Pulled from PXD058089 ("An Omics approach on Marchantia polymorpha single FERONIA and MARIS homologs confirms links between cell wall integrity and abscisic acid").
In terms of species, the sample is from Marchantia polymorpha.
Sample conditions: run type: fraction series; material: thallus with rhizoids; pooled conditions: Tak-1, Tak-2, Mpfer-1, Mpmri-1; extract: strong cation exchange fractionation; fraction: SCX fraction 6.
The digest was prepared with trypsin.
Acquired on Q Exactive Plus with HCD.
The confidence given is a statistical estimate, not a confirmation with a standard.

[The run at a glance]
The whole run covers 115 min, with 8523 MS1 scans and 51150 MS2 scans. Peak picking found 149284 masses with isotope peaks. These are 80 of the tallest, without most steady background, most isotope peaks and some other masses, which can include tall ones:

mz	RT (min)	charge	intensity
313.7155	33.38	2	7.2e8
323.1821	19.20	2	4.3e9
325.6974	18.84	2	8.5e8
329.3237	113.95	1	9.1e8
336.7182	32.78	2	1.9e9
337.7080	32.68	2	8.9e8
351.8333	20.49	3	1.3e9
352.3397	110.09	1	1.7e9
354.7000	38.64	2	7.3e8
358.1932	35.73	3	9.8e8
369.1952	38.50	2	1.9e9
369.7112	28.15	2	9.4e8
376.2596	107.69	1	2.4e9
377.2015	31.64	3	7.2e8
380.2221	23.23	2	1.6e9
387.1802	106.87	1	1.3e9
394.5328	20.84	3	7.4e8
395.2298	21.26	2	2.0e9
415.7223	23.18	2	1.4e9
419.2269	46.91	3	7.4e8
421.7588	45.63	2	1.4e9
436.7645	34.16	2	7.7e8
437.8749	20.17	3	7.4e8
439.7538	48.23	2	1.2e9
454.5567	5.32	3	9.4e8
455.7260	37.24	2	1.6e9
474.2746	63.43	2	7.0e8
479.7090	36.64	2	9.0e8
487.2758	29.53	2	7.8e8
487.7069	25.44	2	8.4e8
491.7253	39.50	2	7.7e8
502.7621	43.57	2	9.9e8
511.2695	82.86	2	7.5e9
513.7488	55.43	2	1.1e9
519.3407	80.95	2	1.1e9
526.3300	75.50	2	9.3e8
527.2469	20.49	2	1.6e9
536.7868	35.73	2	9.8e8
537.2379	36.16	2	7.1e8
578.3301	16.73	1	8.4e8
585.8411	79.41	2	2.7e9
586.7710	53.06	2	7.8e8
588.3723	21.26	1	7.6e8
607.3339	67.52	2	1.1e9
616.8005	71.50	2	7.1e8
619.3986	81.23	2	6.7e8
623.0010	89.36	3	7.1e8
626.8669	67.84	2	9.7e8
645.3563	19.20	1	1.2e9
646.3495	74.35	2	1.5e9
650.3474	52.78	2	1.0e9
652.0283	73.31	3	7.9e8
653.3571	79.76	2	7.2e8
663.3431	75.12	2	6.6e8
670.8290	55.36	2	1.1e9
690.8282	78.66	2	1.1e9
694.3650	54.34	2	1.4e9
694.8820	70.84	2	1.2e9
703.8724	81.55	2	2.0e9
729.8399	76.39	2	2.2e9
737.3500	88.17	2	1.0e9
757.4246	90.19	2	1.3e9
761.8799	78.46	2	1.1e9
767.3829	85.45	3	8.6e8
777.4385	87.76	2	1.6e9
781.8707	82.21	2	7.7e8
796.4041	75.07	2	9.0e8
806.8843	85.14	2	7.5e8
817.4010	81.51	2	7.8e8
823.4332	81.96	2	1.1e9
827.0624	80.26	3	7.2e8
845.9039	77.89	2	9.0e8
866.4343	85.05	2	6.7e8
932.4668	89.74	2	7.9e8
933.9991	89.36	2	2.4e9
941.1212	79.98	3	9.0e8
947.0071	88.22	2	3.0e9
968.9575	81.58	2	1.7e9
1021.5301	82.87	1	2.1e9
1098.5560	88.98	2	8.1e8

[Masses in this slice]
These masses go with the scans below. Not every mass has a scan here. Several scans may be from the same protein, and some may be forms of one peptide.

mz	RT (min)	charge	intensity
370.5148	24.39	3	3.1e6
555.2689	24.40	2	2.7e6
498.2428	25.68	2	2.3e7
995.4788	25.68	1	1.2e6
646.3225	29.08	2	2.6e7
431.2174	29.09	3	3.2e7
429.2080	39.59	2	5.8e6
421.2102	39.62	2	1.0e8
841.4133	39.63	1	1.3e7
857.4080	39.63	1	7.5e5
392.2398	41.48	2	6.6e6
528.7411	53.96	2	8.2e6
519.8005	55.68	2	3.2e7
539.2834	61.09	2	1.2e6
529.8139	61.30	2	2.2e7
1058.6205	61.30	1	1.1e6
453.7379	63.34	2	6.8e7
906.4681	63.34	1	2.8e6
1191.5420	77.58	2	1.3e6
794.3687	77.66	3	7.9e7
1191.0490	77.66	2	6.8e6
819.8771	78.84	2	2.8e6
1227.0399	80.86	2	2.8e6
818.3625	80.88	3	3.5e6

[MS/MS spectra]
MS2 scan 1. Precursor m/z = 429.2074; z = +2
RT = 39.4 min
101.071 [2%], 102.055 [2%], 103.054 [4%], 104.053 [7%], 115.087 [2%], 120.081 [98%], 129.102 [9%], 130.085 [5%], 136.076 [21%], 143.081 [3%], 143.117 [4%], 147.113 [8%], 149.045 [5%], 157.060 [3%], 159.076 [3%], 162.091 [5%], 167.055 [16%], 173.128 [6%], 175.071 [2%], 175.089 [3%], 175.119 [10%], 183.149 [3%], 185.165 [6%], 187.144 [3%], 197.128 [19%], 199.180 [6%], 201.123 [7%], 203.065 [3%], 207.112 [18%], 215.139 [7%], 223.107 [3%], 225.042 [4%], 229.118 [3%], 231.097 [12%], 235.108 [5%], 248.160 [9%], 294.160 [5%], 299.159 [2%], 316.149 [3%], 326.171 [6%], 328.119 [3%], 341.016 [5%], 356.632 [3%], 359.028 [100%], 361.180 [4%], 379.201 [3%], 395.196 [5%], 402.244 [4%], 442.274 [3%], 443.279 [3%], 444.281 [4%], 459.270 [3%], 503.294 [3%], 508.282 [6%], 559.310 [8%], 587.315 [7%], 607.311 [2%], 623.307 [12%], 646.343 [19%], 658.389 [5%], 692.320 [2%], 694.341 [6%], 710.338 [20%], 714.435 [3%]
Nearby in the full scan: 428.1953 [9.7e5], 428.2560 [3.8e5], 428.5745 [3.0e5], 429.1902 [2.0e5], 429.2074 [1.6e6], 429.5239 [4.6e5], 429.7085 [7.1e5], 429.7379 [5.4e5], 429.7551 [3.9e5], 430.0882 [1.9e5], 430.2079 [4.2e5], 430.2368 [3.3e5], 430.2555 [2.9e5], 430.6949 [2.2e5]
Proposed sequence: FSDIM[Oxidation]TK, very strong, 99%
Peak labels:
ion	m/z
y1+	147.113
y2+	248.160
y3+	395.196
y4+	508.282
y5+	623.307
y6+	710.338
b2+	235.108
y1-H2O+	129.102
y1-NH3+	130.085
y4-CH4SO+	444.281
y5-CH4SO+	559.310
y6-CH4SO+	646.343
a2+	207.112
int SDI	316.149
imm M	104.053
imm F	120.081

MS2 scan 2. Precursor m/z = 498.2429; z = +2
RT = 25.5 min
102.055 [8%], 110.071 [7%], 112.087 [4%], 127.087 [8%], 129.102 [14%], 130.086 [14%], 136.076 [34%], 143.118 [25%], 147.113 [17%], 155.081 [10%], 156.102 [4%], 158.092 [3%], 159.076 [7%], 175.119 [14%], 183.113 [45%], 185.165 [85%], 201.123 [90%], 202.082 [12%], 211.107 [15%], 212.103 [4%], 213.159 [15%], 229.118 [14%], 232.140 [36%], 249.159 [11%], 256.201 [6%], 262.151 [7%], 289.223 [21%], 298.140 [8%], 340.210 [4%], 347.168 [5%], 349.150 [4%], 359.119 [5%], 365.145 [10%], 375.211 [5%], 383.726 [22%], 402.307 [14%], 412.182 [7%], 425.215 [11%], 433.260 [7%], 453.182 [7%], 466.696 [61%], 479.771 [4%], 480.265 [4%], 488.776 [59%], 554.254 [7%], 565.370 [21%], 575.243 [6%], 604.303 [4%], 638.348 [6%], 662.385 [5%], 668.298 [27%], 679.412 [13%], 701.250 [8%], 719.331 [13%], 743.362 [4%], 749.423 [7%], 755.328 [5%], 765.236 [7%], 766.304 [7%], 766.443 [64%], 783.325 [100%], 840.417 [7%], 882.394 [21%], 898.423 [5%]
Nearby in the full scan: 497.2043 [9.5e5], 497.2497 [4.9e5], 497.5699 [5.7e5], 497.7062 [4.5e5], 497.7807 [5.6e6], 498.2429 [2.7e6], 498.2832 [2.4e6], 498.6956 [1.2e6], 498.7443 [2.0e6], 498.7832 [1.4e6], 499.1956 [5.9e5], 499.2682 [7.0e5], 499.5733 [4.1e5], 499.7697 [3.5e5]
Proposed sequence: LVDNEYSR, very strong, 99%
Peak labels:
ion	m/z
y1+	175.119
y2+	262.151
y3+	425.215
y4+	554.254
y5+	668.298
y6+	783.325
y7+	882.394
b2+	213.159
y1-NH3+	158.092
y6-NH3+	766.304
a2+	185.165
int DNE	359.119
imm E	102.055
imm R-NH3	112.087
imm Y	136.076

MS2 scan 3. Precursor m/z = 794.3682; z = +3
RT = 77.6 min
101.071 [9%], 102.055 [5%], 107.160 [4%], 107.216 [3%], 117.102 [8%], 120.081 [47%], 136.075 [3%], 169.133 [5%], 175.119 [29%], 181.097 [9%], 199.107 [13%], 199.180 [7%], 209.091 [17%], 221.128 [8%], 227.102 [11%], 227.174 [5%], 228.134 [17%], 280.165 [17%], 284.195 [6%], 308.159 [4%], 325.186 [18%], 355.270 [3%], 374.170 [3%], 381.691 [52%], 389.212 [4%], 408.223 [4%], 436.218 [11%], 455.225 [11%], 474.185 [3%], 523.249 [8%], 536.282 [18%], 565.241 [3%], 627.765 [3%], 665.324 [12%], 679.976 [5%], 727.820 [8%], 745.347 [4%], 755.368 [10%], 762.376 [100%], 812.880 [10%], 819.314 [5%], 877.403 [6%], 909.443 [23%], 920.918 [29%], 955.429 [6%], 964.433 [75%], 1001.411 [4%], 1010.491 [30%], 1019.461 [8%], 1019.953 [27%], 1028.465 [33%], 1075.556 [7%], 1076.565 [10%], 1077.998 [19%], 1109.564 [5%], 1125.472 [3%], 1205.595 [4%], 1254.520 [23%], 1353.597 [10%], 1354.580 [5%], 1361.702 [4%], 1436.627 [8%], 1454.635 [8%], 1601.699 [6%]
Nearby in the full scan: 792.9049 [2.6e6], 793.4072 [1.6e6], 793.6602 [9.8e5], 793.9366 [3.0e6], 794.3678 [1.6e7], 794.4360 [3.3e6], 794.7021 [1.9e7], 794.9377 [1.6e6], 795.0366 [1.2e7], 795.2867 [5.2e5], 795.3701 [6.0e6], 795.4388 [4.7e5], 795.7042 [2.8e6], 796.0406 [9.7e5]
Proposed sequence: EPVQSSEDRDEVTFPEFVDR, very strong, 99%
Peak labels:
ion	m/z
y1+	175.119
y3+	389.212
y4+	536.282
y5+	665.324
y6+	762.376
y6++	381.691
y7+	909.443
y7++	455.225
y8+	1010.491
y9+	1109.564
y12++	755.368
y13++	812.880
y14++	877.403
y15++	920.918
y16++	964.433
y18++	1077.998
b2+	227.102
b9+	1028.465
y6-NH3+	745.347
y16-H2O++	955.429
y17-H2O++	1019.461
y17-NH3++	1019.953
b2-H2O+	209.091
b3-H2O+	308.159
b4-H2O+	436.218
b5-H2O+	523.249
b10-H2O+	1125.472
b11-H2O+	1254.520
b11-H2O++	627.765
b12-H2O+	1353.597
b12-NH3+	1354.580
b13-H2O+	1454.635
b13-H2O++	727.820
b14-H2O+	1601.699
a1+	102.055
a2+	199.107
int VQ	228.134
int PVQ	325.186
int FPE	374.170
imm Q	101.071
imm F	120.081

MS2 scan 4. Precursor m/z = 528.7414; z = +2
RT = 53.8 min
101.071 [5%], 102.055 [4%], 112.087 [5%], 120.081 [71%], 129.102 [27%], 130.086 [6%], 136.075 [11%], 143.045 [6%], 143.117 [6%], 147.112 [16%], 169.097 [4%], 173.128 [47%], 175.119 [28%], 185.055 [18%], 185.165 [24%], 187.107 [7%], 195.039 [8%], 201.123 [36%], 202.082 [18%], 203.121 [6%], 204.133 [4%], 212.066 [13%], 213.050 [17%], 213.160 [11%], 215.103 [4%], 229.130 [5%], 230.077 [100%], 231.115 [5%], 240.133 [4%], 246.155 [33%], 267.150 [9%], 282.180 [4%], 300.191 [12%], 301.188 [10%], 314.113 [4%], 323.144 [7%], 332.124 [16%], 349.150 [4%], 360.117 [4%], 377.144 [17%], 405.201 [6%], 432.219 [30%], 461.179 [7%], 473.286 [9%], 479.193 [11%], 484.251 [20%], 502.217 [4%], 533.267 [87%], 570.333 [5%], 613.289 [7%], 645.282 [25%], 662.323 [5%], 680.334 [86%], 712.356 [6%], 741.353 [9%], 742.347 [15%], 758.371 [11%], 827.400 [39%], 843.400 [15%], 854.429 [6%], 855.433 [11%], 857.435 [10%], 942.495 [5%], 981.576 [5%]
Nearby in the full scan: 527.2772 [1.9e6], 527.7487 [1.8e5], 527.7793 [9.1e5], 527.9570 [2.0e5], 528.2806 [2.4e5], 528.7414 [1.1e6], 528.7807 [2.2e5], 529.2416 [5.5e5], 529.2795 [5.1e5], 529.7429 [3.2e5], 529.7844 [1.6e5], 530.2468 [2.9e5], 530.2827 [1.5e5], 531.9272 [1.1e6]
Proposed sequence: DNFFTGEAR, very strong, 99%
Peak labels:
ion	m/z
y1+	175.119
y2+	246.155
y4+	432.219
y5+	533.267
y6+	680.334
y7+	827.400
b2+	230.077
b3+	377.144
y2-NH3+	229.130
y6-H2O+	662.323
y7-H2O++	405.201
b2-H2O+	212.066
b2-NH3+	213.050
b3-NH3+	360.117
a2+	202.082
a3+	349.150
imm E	102.055
imm R-NH3	112.087
imm F	120.081
Probable second peptide in the scan: SLVIPDEER/2 at m/z 529.28, with b2+ 201.123, b3+ 300.191, y5+ 645.282, y6+ 758.371, y7+ 857.435

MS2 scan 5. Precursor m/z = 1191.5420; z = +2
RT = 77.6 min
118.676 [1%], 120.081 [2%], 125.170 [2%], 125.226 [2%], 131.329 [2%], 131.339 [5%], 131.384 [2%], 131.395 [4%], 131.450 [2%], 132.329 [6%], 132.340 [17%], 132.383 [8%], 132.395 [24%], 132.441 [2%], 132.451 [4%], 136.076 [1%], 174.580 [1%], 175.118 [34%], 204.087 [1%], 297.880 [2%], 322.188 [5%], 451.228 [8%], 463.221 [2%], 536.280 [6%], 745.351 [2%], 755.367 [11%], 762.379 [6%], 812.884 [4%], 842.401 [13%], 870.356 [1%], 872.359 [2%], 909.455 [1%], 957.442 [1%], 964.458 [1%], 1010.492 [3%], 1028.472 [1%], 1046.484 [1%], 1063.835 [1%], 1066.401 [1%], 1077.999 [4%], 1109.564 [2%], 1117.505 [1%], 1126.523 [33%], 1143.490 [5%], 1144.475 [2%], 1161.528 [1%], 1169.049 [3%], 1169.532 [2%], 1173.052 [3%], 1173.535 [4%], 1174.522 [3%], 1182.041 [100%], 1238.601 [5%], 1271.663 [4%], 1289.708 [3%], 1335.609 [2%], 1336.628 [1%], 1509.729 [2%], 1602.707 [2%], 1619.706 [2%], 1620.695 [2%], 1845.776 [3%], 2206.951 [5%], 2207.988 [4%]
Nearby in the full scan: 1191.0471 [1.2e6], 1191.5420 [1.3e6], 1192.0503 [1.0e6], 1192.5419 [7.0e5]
Proposed sequence: EPVQSSEDRDEVTFPEFVDR via the M+1 peak, strong, 90%
Peak labels:
ion	m/z
y1+	175.118
y4+	536.280
y6+	762.379
y7+	909.455
y8+	1010.492
y9+	1109.564
y10+	1238.601
y12+	1509.729
y12++	755.367
y13++	812.884
y18++	1077.999
y19++	1126.523
b8+	872.359
b9+	1028.472
b10+	1143.490
b14+	1619.706
b18++	1046.484
b19+	2206.951
y6-NH3+	745.351
y11-H2O+	1335.609
y19-H2O++	1117.505
b14-NH3+	1602.707
precursor-H2O++	1182.041
imm F	120.081

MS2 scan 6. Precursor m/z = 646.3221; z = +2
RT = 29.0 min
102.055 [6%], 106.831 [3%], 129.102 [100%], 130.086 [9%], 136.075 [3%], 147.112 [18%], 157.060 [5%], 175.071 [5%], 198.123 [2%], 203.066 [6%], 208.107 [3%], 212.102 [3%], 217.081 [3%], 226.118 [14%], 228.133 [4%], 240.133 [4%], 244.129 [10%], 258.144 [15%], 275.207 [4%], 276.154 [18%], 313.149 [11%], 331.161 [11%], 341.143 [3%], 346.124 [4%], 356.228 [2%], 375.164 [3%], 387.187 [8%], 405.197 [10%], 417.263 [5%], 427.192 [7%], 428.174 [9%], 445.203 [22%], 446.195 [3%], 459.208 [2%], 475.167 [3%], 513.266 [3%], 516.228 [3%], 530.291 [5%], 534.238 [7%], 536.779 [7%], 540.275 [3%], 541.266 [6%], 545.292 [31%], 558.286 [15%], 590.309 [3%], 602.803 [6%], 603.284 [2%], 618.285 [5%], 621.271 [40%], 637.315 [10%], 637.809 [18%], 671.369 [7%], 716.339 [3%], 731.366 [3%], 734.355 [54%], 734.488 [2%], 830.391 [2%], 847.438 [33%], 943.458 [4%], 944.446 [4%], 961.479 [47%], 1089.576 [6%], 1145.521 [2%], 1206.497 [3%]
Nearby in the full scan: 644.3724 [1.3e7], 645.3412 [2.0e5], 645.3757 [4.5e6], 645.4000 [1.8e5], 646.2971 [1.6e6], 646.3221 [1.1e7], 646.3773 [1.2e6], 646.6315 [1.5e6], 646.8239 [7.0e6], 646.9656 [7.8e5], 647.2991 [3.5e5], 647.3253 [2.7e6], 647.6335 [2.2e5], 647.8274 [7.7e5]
Proposed sequence: SDKNILSEEEK, very strong, 99%
Peak labels:
ion	m/z
y1+	147.112
y2+	276.154
y3+	405.197
y4+	534.238
y5+	621.271
y6+	734.355
y7+	847.438
y8+	961.479
y9+	1089.576
y9++	545.292
y10++	602.803
b2+	203.066
b3+	331.161
b4+	445.203
b5+	558.286
b6+	671.369
b10+	1145.521
y1-H2O+	129.102
y1-NH3+	130.086
y2-H2O+	258.144
y3-H2O+	387.187
y4-H2O+	516.228
y6-H2O+	716.339
y8-NH3+	944.446
y9-NH3++	536.779
b3-H2O+	313.149
b4-H2O+	427.192
b4-NH3+	428.174
b5-H2O+	540.275
b5-NH3+	541.266
a2+	175.071
a5+	530.291
precursor-H2O++	637.315
precursor-NH3++	637.809
int SE	217.081
int NI	228.133
int DK	244.129
int SEE	346.124
int KNI	356.228
int LSEE	459.208
int SEEE	475.167
imm E	102.055

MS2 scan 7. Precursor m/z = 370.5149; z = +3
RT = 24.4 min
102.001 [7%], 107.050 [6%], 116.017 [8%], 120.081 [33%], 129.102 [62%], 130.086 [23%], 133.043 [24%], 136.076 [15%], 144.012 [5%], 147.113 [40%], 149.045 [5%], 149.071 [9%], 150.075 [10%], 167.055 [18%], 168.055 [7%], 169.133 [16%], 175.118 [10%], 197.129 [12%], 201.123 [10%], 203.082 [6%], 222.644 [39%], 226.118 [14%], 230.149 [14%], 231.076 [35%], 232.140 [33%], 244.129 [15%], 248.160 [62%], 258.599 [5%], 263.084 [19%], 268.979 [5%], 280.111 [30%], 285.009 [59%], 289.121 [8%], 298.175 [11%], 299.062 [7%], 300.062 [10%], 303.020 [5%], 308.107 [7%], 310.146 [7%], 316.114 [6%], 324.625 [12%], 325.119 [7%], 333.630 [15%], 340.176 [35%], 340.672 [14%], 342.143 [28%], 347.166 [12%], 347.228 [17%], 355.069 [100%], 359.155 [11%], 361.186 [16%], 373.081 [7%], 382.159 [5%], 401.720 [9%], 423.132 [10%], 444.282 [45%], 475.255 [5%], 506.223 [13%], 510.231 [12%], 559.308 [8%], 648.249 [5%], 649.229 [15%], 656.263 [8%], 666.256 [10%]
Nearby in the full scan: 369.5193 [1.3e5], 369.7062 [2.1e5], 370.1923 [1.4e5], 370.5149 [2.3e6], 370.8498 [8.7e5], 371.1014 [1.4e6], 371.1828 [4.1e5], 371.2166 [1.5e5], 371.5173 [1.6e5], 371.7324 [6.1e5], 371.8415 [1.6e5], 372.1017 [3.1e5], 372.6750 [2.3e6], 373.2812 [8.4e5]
Proposed sequence: C[Carbamidomethyl]FDKDPVTK, very strong, 99%
Peak labels:
ion	m/z
y1+	147.113
y2+	248.160
y3+	347.228
y4+	444.282
y4++	222.644
y5+	559.308
y7++	401.720
y8++	475.255
b2+	308.107
b3+	423.132
b5+	666.256
b5++	333.630
b6++	382.159
y1-H2O+	129.102
y1-NH3+	130.086
y2-H2O+	230.149
b5-H2O+	648.249
b5-NH3+	649.229
b5-H2O++	324.625
b5-NH3++	325.119
a1+	133.043
a2+	280.111
int PVT	298.175
int DKD	359.155
int FDKD	506.223
imm F	120.081

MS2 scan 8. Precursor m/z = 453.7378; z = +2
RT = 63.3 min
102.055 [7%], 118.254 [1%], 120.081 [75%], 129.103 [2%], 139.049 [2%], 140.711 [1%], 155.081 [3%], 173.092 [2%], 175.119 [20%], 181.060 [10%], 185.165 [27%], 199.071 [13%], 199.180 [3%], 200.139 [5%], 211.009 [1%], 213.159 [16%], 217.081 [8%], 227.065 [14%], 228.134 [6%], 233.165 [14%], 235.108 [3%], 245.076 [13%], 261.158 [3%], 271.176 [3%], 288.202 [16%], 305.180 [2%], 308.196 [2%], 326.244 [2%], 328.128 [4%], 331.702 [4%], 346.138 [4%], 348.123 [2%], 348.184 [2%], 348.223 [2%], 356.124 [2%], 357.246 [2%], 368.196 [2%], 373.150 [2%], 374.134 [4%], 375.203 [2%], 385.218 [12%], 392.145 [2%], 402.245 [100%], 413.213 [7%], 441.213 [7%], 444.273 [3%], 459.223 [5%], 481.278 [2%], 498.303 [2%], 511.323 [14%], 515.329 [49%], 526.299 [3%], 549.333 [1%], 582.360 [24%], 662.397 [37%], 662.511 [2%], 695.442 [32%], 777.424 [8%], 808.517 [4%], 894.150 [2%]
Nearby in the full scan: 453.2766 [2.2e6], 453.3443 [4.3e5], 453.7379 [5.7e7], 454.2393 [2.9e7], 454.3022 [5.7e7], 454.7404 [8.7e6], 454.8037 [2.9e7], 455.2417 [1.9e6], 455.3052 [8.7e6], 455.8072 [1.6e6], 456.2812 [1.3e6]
Proposed sequence: EDFINIR, very strong, 99%
Peak labels:
ion	m/z
y1+	175.119
y2+	288.202
y3+	402.245
y4+	515.329
y5+	662.397
y5++	331.702
y6+	777.424
b2+	245.076
b3+	392.145
y2-NH3+	271.176
y3-NH3+	385.218
y4-NH3+	498.303
b2-H2O+	227.065
b3-H2O+	374.134
a1+	102.055
a2+	217.081
int IN-CO	200.139
int IN	228.134
int FI-CO	233.165
int FI	261.158
int FIN	375.203
imm F	120.081

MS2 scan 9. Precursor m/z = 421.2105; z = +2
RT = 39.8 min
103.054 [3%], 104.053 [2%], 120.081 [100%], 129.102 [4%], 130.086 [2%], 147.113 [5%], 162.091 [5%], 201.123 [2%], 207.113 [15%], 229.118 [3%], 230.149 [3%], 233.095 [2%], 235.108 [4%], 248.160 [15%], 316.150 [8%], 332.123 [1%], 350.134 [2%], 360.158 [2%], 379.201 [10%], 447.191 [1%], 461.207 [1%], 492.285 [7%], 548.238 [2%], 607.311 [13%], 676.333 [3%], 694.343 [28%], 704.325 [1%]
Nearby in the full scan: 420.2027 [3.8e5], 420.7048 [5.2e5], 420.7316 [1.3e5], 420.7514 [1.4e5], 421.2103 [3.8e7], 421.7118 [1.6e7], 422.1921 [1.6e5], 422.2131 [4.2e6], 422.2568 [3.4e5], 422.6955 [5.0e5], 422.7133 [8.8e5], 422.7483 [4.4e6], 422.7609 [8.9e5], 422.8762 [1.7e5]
Against scan 1, this peptide measures about 15.99 Da lighter. Recurring here: that scan's b2+, y1+ and y2+. Shifted by that mass: that scan's y3+ to 379.201, y4+ to 492.285, y5+ to 607.311, y6+ to 694.343.
Proposed sequence: FSDIMTK, very strong, 99%
Peak labels:
ion	m/z
y1+	147.113
y2+	248.160
y3+	379.201
y4+	492.285
y5+	607.311
y6+	694.343
b2+	235.108
b3+	350.134
y1-H2O+	129.102
y1-NH3+	130.086
y2-H2O+	230.149
y6-H2O+	676.333
b3-H2O+	332.123
a2+	207.113
int DI-CO	201.123
int DI	229.118
int MT	233.095
int SDI	316.150
int DIM	360.158
int SDIM	447.191
int DIMT	461.207
imm M	104.053
imm F	120.081

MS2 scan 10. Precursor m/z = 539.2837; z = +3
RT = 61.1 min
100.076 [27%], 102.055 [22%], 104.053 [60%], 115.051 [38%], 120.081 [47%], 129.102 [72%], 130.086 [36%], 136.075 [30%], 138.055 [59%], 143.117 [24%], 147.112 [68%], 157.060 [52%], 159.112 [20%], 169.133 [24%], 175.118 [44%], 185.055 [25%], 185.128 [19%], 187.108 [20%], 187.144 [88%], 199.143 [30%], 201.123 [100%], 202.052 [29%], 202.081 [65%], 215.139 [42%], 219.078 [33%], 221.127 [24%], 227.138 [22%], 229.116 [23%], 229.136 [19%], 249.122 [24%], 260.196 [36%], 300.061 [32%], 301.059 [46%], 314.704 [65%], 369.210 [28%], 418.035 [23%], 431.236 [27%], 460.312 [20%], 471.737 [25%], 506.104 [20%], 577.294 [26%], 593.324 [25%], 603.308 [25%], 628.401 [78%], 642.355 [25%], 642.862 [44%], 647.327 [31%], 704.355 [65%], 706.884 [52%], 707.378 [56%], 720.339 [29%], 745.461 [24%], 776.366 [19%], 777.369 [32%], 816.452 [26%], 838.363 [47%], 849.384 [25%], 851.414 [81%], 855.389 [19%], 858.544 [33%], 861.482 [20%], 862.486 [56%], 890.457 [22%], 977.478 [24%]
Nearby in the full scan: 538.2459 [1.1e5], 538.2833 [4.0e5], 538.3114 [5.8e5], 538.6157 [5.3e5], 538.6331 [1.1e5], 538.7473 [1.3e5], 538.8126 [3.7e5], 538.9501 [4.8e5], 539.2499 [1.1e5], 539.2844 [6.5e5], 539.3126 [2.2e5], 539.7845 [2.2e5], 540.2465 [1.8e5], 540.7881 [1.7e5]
Proposed sequence: no confident match

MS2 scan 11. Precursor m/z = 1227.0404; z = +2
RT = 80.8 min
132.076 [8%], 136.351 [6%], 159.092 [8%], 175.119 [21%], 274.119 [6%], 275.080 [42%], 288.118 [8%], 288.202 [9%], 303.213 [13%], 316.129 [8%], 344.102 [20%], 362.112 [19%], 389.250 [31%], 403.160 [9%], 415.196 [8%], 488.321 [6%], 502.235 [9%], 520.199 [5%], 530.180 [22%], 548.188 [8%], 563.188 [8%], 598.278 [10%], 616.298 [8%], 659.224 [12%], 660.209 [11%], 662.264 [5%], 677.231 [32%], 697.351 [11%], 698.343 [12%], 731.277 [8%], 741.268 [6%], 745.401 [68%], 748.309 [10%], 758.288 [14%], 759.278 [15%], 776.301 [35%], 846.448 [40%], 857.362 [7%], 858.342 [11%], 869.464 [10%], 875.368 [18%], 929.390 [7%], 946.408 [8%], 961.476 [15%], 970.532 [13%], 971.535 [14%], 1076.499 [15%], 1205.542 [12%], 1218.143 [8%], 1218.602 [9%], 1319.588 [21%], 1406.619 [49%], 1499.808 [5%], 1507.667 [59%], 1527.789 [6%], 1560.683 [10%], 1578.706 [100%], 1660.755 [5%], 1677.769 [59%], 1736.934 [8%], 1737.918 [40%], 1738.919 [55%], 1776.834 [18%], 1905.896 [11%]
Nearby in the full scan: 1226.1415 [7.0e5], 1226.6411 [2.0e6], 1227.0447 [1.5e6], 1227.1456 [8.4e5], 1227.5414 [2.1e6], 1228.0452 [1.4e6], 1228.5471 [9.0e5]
Proposed sequence: NC[Carbamidomethyl]SWEVVATSNEDDTPC[Carbamidomethyl]VTLR, very strong, 99%
Peak labels:
ion	m/z
y1+	175.119
y2+	288.202
y3+	389.250
y4+	488.321
y6+	745.401
y7+	846.448
y8+	961.476
y9+	1076.499
y10+	1205.542
y11+	1319.588
y12+	1406.619
y13+	1507.667
y14+	1578.706
y15+	1677.769
y16+	1776.834
y17+	1905.896
b2+	275.080
b3+	362.112
b4+	548.188
b5+	677.231
b6+	776.301
b7+	875.368
b8+	946.408
y14-H2O+	1560.683
y15-NH3+	1660.755
b3-H2O+	344.102
b4-H2O+	530.180
b5-H2O+	659.224
b5-NH3+	660.209
b6-H2O+	758.288
b6-NH3+	759.278
b7-H2O+	857.362
b7-NH3+	858.342
a4+	520.199
a6+	748.309
int SW	274.119
int WE	316.129
int SWE	403.160
int WEV	415.196
int C[Carbamidomethyl]SWE	563.188
imm W	159.092

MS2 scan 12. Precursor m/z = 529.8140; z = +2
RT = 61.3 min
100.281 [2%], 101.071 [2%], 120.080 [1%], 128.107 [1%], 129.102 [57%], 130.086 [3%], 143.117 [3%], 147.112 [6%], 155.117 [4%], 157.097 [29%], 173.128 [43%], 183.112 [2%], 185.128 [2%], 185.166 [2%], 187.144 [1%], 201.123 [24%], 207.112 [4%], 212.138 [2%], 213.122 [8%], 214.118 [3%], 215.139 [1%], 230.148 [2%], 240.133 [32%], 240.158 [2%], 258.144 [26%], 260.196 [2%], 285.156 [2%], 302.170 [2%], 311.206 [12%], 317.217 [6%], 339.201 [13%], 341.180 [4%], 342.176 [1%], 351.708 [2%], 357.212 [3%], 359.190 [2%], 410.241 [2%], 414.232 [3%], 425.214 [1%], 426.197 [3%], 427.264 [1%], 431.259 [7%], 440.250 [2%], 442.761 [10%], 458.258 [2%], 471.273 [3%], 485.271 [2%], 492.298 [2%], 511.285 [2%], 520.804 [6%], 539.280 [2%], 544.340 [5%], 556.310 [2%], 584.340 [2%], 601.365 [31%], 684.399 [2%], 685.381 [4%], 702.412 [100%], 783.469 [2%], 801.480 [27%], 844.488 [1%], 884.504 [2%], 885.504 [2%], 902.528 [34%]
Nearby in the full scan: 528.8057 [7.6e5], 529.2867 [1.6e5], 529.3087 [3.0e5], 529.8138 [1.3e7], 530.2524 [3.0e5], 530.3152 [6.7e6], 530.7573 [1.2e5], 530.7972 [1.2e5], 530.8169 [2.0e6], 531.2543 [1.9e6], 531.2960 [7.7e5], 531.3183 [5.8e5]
Proposed sequence: GVTVTGLNGLK, very strong, 99%
Peak labels:
ion	m/z
y1+	147.112
y2+	260.196
y3+	317.217
y4+	431.259
y5+	544.340
y6+	601.365
y7+	702.412
y7++	351.708
y8+	801.480
y9+	902.528
b2+	157.097
b3+	258.144
b4+	357.212
b5+	458.258
y1-NH3+	130.086
y4-NH3+	414.232
y6-NH3+	584.340
y7-H2O+	684.399
y7-NH3+	685.381
y8-H2O+	783.469
y9-NH3+	885.504
y9-H2O++	442.761
y10-H2O++	492.298
b3-H2O+	240.133
b4-H2O+	339.201
b5-H2O+	440.250
a2+	129.102
a3+	230.148
precursor-H2O++	520.804
int VT-CO	173.128
int VT-H2O	183.112
int VT	201.123
int GLN	285.156
int TVT	302.170
int GLNG	342.176
int TVTG	359.190

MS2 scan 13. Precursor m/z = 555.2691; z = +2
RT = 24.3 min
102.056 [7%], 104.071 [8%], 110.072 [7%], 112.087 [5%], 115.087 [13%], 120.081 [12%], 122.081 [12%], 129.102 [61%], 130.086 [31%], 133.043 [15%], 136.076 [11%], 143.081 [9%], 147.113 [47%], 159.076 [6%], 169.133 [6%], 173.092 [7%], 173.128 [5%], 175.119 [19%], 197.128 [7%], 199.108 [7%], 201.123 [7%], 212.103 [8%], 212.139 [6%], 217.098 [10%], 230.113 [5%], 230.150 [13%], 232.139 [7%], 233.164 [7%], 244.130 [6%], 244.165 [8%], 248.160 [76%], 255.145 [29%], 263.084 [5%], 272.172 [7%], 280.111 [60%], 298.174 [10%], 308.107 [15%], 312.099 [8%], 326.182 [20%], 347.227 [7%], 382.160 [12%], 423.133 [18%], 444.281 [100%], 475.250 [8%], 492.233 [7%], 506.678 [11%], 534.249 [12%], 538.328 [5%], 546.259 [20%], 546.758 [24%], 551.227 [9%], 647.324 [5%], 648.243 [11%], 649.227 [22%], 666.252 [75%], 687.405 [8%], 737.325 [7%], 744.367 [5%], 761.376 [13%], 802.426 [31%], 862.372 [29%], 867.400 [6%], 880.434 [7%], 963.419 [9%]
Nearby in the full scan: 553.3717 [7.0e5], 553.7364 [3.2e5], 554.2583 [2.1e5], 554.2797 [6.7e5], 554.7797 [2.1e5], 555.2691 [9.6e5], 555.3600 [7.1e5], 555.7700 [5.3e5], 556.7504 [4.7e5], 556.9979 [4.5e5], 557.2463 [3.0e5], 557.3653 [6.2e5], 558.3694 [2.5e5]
Same neutral mass as scan 7, at another charge and at about the same time. Recurring here: that scan's b3+, b5+, b6++, y1+, y2+, y3+, y4+ and y8++.
Proposed sequence: C[Carbamidomethyl]FDKDPVTK, very strong, 99%
Peak labels:
ion	m/z
y1+	147.113
y2+	248.160
y3+	347.227
y4+	444.281
y6+	687.405
y7+	802.426
y8++	475.250
b2+	308.107
b3+	423.133
b4+	551.227
b5+	666.252
b6++	382.160
b7+	862.372
b8+	963.419
y1-H2O+	129.102
y1-NH3+	130.086
y2-H2O+	230.150
b5-H2O+	648.243
b5-NH3+	649.227
a1+	133.043
a2+	280.111
precursor-H2O++	546.259
precursor-NH3++	546.758
int PV-CO	169.133
int VT-CO	173.128
int PV	197.128
int VT	201.123
int DK	244.130
int PVT	298.174
imm F	120.081

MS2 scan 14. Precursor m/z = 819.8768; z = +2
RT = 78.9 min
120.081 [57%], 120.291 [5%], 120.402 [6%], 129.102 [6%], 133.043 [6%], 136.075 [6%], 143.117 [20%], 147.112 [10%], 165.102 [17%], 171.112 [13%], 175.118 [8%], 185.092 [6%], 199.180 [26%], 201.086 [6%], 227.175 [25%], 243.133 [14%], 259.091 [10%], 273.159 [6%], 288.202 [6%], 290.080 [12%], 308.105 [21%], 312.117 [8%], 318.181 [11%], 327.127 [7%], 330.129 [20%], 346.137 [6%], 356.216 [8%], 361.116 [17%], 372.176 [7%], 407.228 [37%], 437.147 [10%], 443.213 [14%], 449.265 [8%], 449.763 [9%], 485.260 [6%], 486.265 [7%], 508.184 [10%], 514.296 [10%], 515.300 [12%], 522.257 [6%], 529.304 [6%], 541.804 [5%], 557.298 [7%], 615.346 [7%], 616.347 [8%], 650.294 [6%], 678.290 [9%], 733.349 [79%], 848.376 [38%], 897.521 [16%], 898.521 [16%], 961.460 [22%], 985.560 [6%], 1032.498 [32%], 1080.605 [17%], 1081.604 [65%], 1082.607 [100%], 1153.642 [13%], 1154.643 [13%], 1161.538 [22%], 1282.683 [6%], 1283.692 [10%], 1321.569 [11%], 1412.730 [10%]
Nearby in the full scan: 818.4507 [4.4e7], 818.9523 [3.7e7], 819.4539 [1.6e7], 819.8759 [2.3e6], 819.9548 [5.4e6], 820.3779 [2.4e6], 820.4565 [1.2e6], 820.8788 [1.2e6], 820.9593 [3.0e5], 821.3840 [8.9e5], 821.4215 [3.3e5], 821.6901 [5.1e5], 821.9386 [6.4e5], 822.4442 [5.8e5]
Proposed sequence: GIFC[Carbamidomethyl]EAIDPNDPYK, very strong, 99%
Peak labels:
ion	m/z
y1+	147.112
y3+	407.228
y4+	522.257
y6+	733.349
y7+	848.376
y8+	961.460
y9+	1032.498
y10+	1161.538
y11+	1321.569
b2+	171.112
b3+	318.181
b6+	678.290
y1-H2O+	129.102
a2+	143.117
a6+	650.294
int DPN	327.127
int C[Carbamidomethyl]EA	361.116
int FC[Carbamidomethyl]E	437.147
int FC[Carbamidomethyl]EA	508.184
imm F	120.081
imm C(cam)	133.043
imm Y	136.075
Probable second peptide in the scan: LLEEAPSPALTPELR/2 at m/z 818.45, with y1+ 175.118, b2+ 227.175, y2+ 288.202, b3+ 356.216, b4+ 485.260, y4+ 514.296, y5+ 615.346, y10+ 1080.605

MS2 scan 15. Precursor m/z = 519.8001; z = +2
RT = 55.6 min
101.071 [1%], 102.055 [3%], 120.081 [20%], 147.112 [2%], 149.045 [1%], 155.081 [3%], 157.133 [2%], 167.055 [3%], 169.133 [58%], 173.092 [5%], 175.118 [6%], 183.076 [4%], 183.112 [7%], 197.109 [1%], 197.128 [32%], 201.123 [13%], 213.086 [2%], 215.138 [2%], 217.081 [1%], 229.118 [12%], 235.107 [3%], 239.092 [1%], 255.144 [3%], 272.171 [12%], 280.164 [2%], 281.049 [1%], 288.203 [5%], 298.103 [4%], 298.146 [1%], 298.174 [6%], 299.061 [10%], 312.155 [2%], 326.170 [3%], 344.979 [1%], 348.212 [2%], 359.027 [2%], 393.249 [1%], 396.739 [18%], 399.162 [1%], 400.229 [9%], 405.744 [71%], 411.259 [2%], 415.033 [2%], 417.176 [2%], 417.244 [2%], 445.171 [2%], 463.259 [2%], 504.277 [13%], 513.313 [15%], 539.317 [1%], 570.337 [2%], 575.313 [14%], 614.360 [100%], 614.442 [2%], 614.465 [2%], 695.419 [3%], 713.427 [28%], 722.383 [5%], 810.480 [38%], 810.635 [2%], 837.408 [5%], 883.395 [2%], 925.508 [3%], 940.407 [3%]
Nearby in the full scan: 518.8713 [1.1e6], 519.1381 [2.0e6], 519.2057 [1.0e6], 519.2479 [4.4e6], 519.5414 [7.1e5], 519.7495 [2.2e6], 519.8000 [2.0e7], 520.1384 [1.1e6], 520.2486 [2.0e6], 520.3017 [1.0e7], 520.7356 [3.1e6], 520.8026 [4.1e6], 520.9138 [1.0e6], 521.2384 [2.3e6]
Proposed sequence: LDPVTLQPR, very strong, 99%
Peak labels:
ion	m/z
y1+	175.118
y2+	272.171
y3+	400.229
y4+	513.313
y5+	614.360
y6+	713.427
y7+	810.480
y7++	405.744
y8+	925.508
y8++	463.259
b2+	229.118
b3+	326.170
y2-NH3+	255.144
y6-H2O+	695.419
y6-H2O++	348.212
y7-H2O++	396.739
a2+	201.123
a3+	298.174
int PV-CO	169.133
int PV	197.128
int DP	213.086
int TL	215.138
int DPV	312.155
int PVTL	411.259
int PVTLQ	539.317
imm Q	101.071

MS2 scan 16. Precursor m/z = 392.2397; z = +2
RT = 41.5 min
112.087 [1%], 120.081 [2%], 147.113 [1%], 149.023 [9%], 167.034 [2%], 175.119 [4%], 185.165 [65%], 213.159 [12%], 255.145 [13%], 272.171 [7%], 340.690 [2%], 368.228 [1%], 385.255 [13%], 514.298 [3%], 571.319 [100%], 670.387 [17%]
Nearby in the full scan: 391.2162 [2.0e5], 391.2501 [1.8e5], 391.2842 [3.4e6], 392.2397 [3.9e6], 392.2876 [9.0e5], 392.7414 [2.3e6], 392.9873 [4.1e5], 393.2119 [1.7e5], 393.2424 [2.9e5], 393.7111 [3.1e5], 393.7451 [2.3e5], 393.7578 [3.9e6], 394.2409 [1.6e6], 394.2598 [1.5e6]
Proposed sequence: LVGEIPR, very strong, 99%
Peak labels:
ion	m/z
y1+	175.119
y2+	272.171
y3+	385.255
y4+	514.298
y5+	571.319
y6+	670.387
b2+	213.159
y2-NH3+	255.145
y3-NH3+	368.228
a2+	185.165
imm R-NH3	112.087

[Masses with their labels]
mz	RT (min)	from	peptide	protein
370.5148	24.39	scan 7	C[Carbamidomethyl]FDKDPVTK	glucose-6-phosphate 1-epimerase (A0AAF6BTU5)
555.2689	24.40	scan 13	C[Carbamidomethyl]FDKDPVTK	glucose-6-phosphate 1-epimerase (A0AAF6BTU5)
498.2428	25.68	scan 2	LVDNEYSR	glucose-6-phosphate 1-epimerase (A0AAF6BTU5)
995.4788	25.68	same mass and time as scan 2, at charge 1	LVDNEYSR	glucose-6-phosphate 1-epimerase (A0AAF6BTU5)
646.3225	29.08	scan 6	SDKNILSEEEK	Uncharacterized protein (A0A176W0B5)
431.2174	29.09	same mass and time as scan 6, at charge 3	SDKNILSEEEK	Uncharacterized protein (A0A176W0B5)
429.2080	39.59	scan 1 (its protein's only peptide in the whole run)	FSDIM[Oxidation]TK	Elongation factor 1-alpha (A0A176WIL5) (rests on one peptide)
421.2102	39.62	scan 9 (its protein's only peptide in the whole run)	FSDIMTK	Elongation factor 1-alpha (A0A176WIL5) (rests on one peptide)
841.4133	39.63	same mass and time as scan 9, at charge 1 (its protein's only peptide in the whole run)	FSDIMTK	Elongation factor 1-alpha (A0A176WIL5) (rests on one peptide)
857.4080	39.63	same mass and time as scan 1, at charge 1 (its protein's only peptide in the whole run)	FSDIM[Oxidation]TK	Elongation factor 1-alpha (A0A176WIL5) (rests on one peptide)
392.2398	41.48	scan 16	LVGEIPR	Cell wall hydroxyproline-rich glycoprotein (A0A176VFY8)
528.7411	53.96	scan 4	DNFFTGEAR	Cell wall hydroxyproline-rich glycoprotein (A0A176VFY8)
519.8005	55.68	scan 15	LDPVTLQPR	glucose-6-phosphate 1-epimerase (A0AAF6BTU5)
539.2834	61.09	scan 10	unknown	-
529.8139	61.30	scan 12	GVTVTGLNGLK	glucose-6-phosphate 1-epimerase (A0AAF6BTU5)
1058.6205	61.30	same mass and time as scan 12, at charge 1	GVTVTGLNGLK	glucose-6-phosphate 1-epimerase (A0AAF6BTU5)
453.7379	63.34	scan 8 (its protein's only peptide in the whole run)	EDFINIR	Uncharacterized protein (A0AAF6B0G2) (rests on one peptide)
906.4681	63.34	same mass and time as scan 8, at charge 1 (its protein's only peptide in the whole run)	EDFINIR	Uncharacterized protein (A0AAF6B0G2) (rests on one peptide)
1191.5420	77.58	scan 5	EPVQSSEDRDEVTFPEFVDR via the M+1 peak	glucose-6-phosphate 1-epimerase (A0AAF6BTU5)
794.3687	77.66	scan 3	EPVQSSEDRDEVTFPEFVDR	glucose-6-phosphate 1-epimerase (A0AAF6BTU5)
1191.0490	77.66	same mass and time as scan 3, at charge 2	EPVQSSEDRDEVTFPEFVDR	glucose-6-phosphate 1-epimerase (A0AAF6BTU5)
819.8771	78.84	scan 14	GIFC[Carbamidomethyl]EAIDPNDPYK	Cell wall hydroxyproline-rich glycoprotein (A0A176VFY8)
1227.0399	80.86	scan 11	NC[Carbamidomethyl]SWEVVATSNEDDTPC[Carbamidomethyl]VTLR	glucose-6-phosphate 1-epimerase (A0AAF6BTU5)
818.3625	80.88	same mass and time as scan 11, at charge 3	NC[Carbamidomethyl]SWEVVATSNEDDTPC[Carbamidomethyl]VTLR	glucose-6-phosphate 1-epimerase (A0AAF6BTU5)

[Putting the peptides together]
- Scans 2, 3, 5, 7, 11, 12, 13 and 15: 6 peptides of glucose-6-phosphate 1-epimerase (Mp_6g19520, A0AAF6BTU5). These scans cover residues 148-176, 226-265 and 318-326 of its 340 residues.
- Scans 4, 14 and 16: 3 peptides of Cell wall hydroxyproline-rich glycoprotein (AXG93_4448s1420, A0A176VFY8). These scans cover residues 96-109, 240-246 and 334-342 of its 515 residues.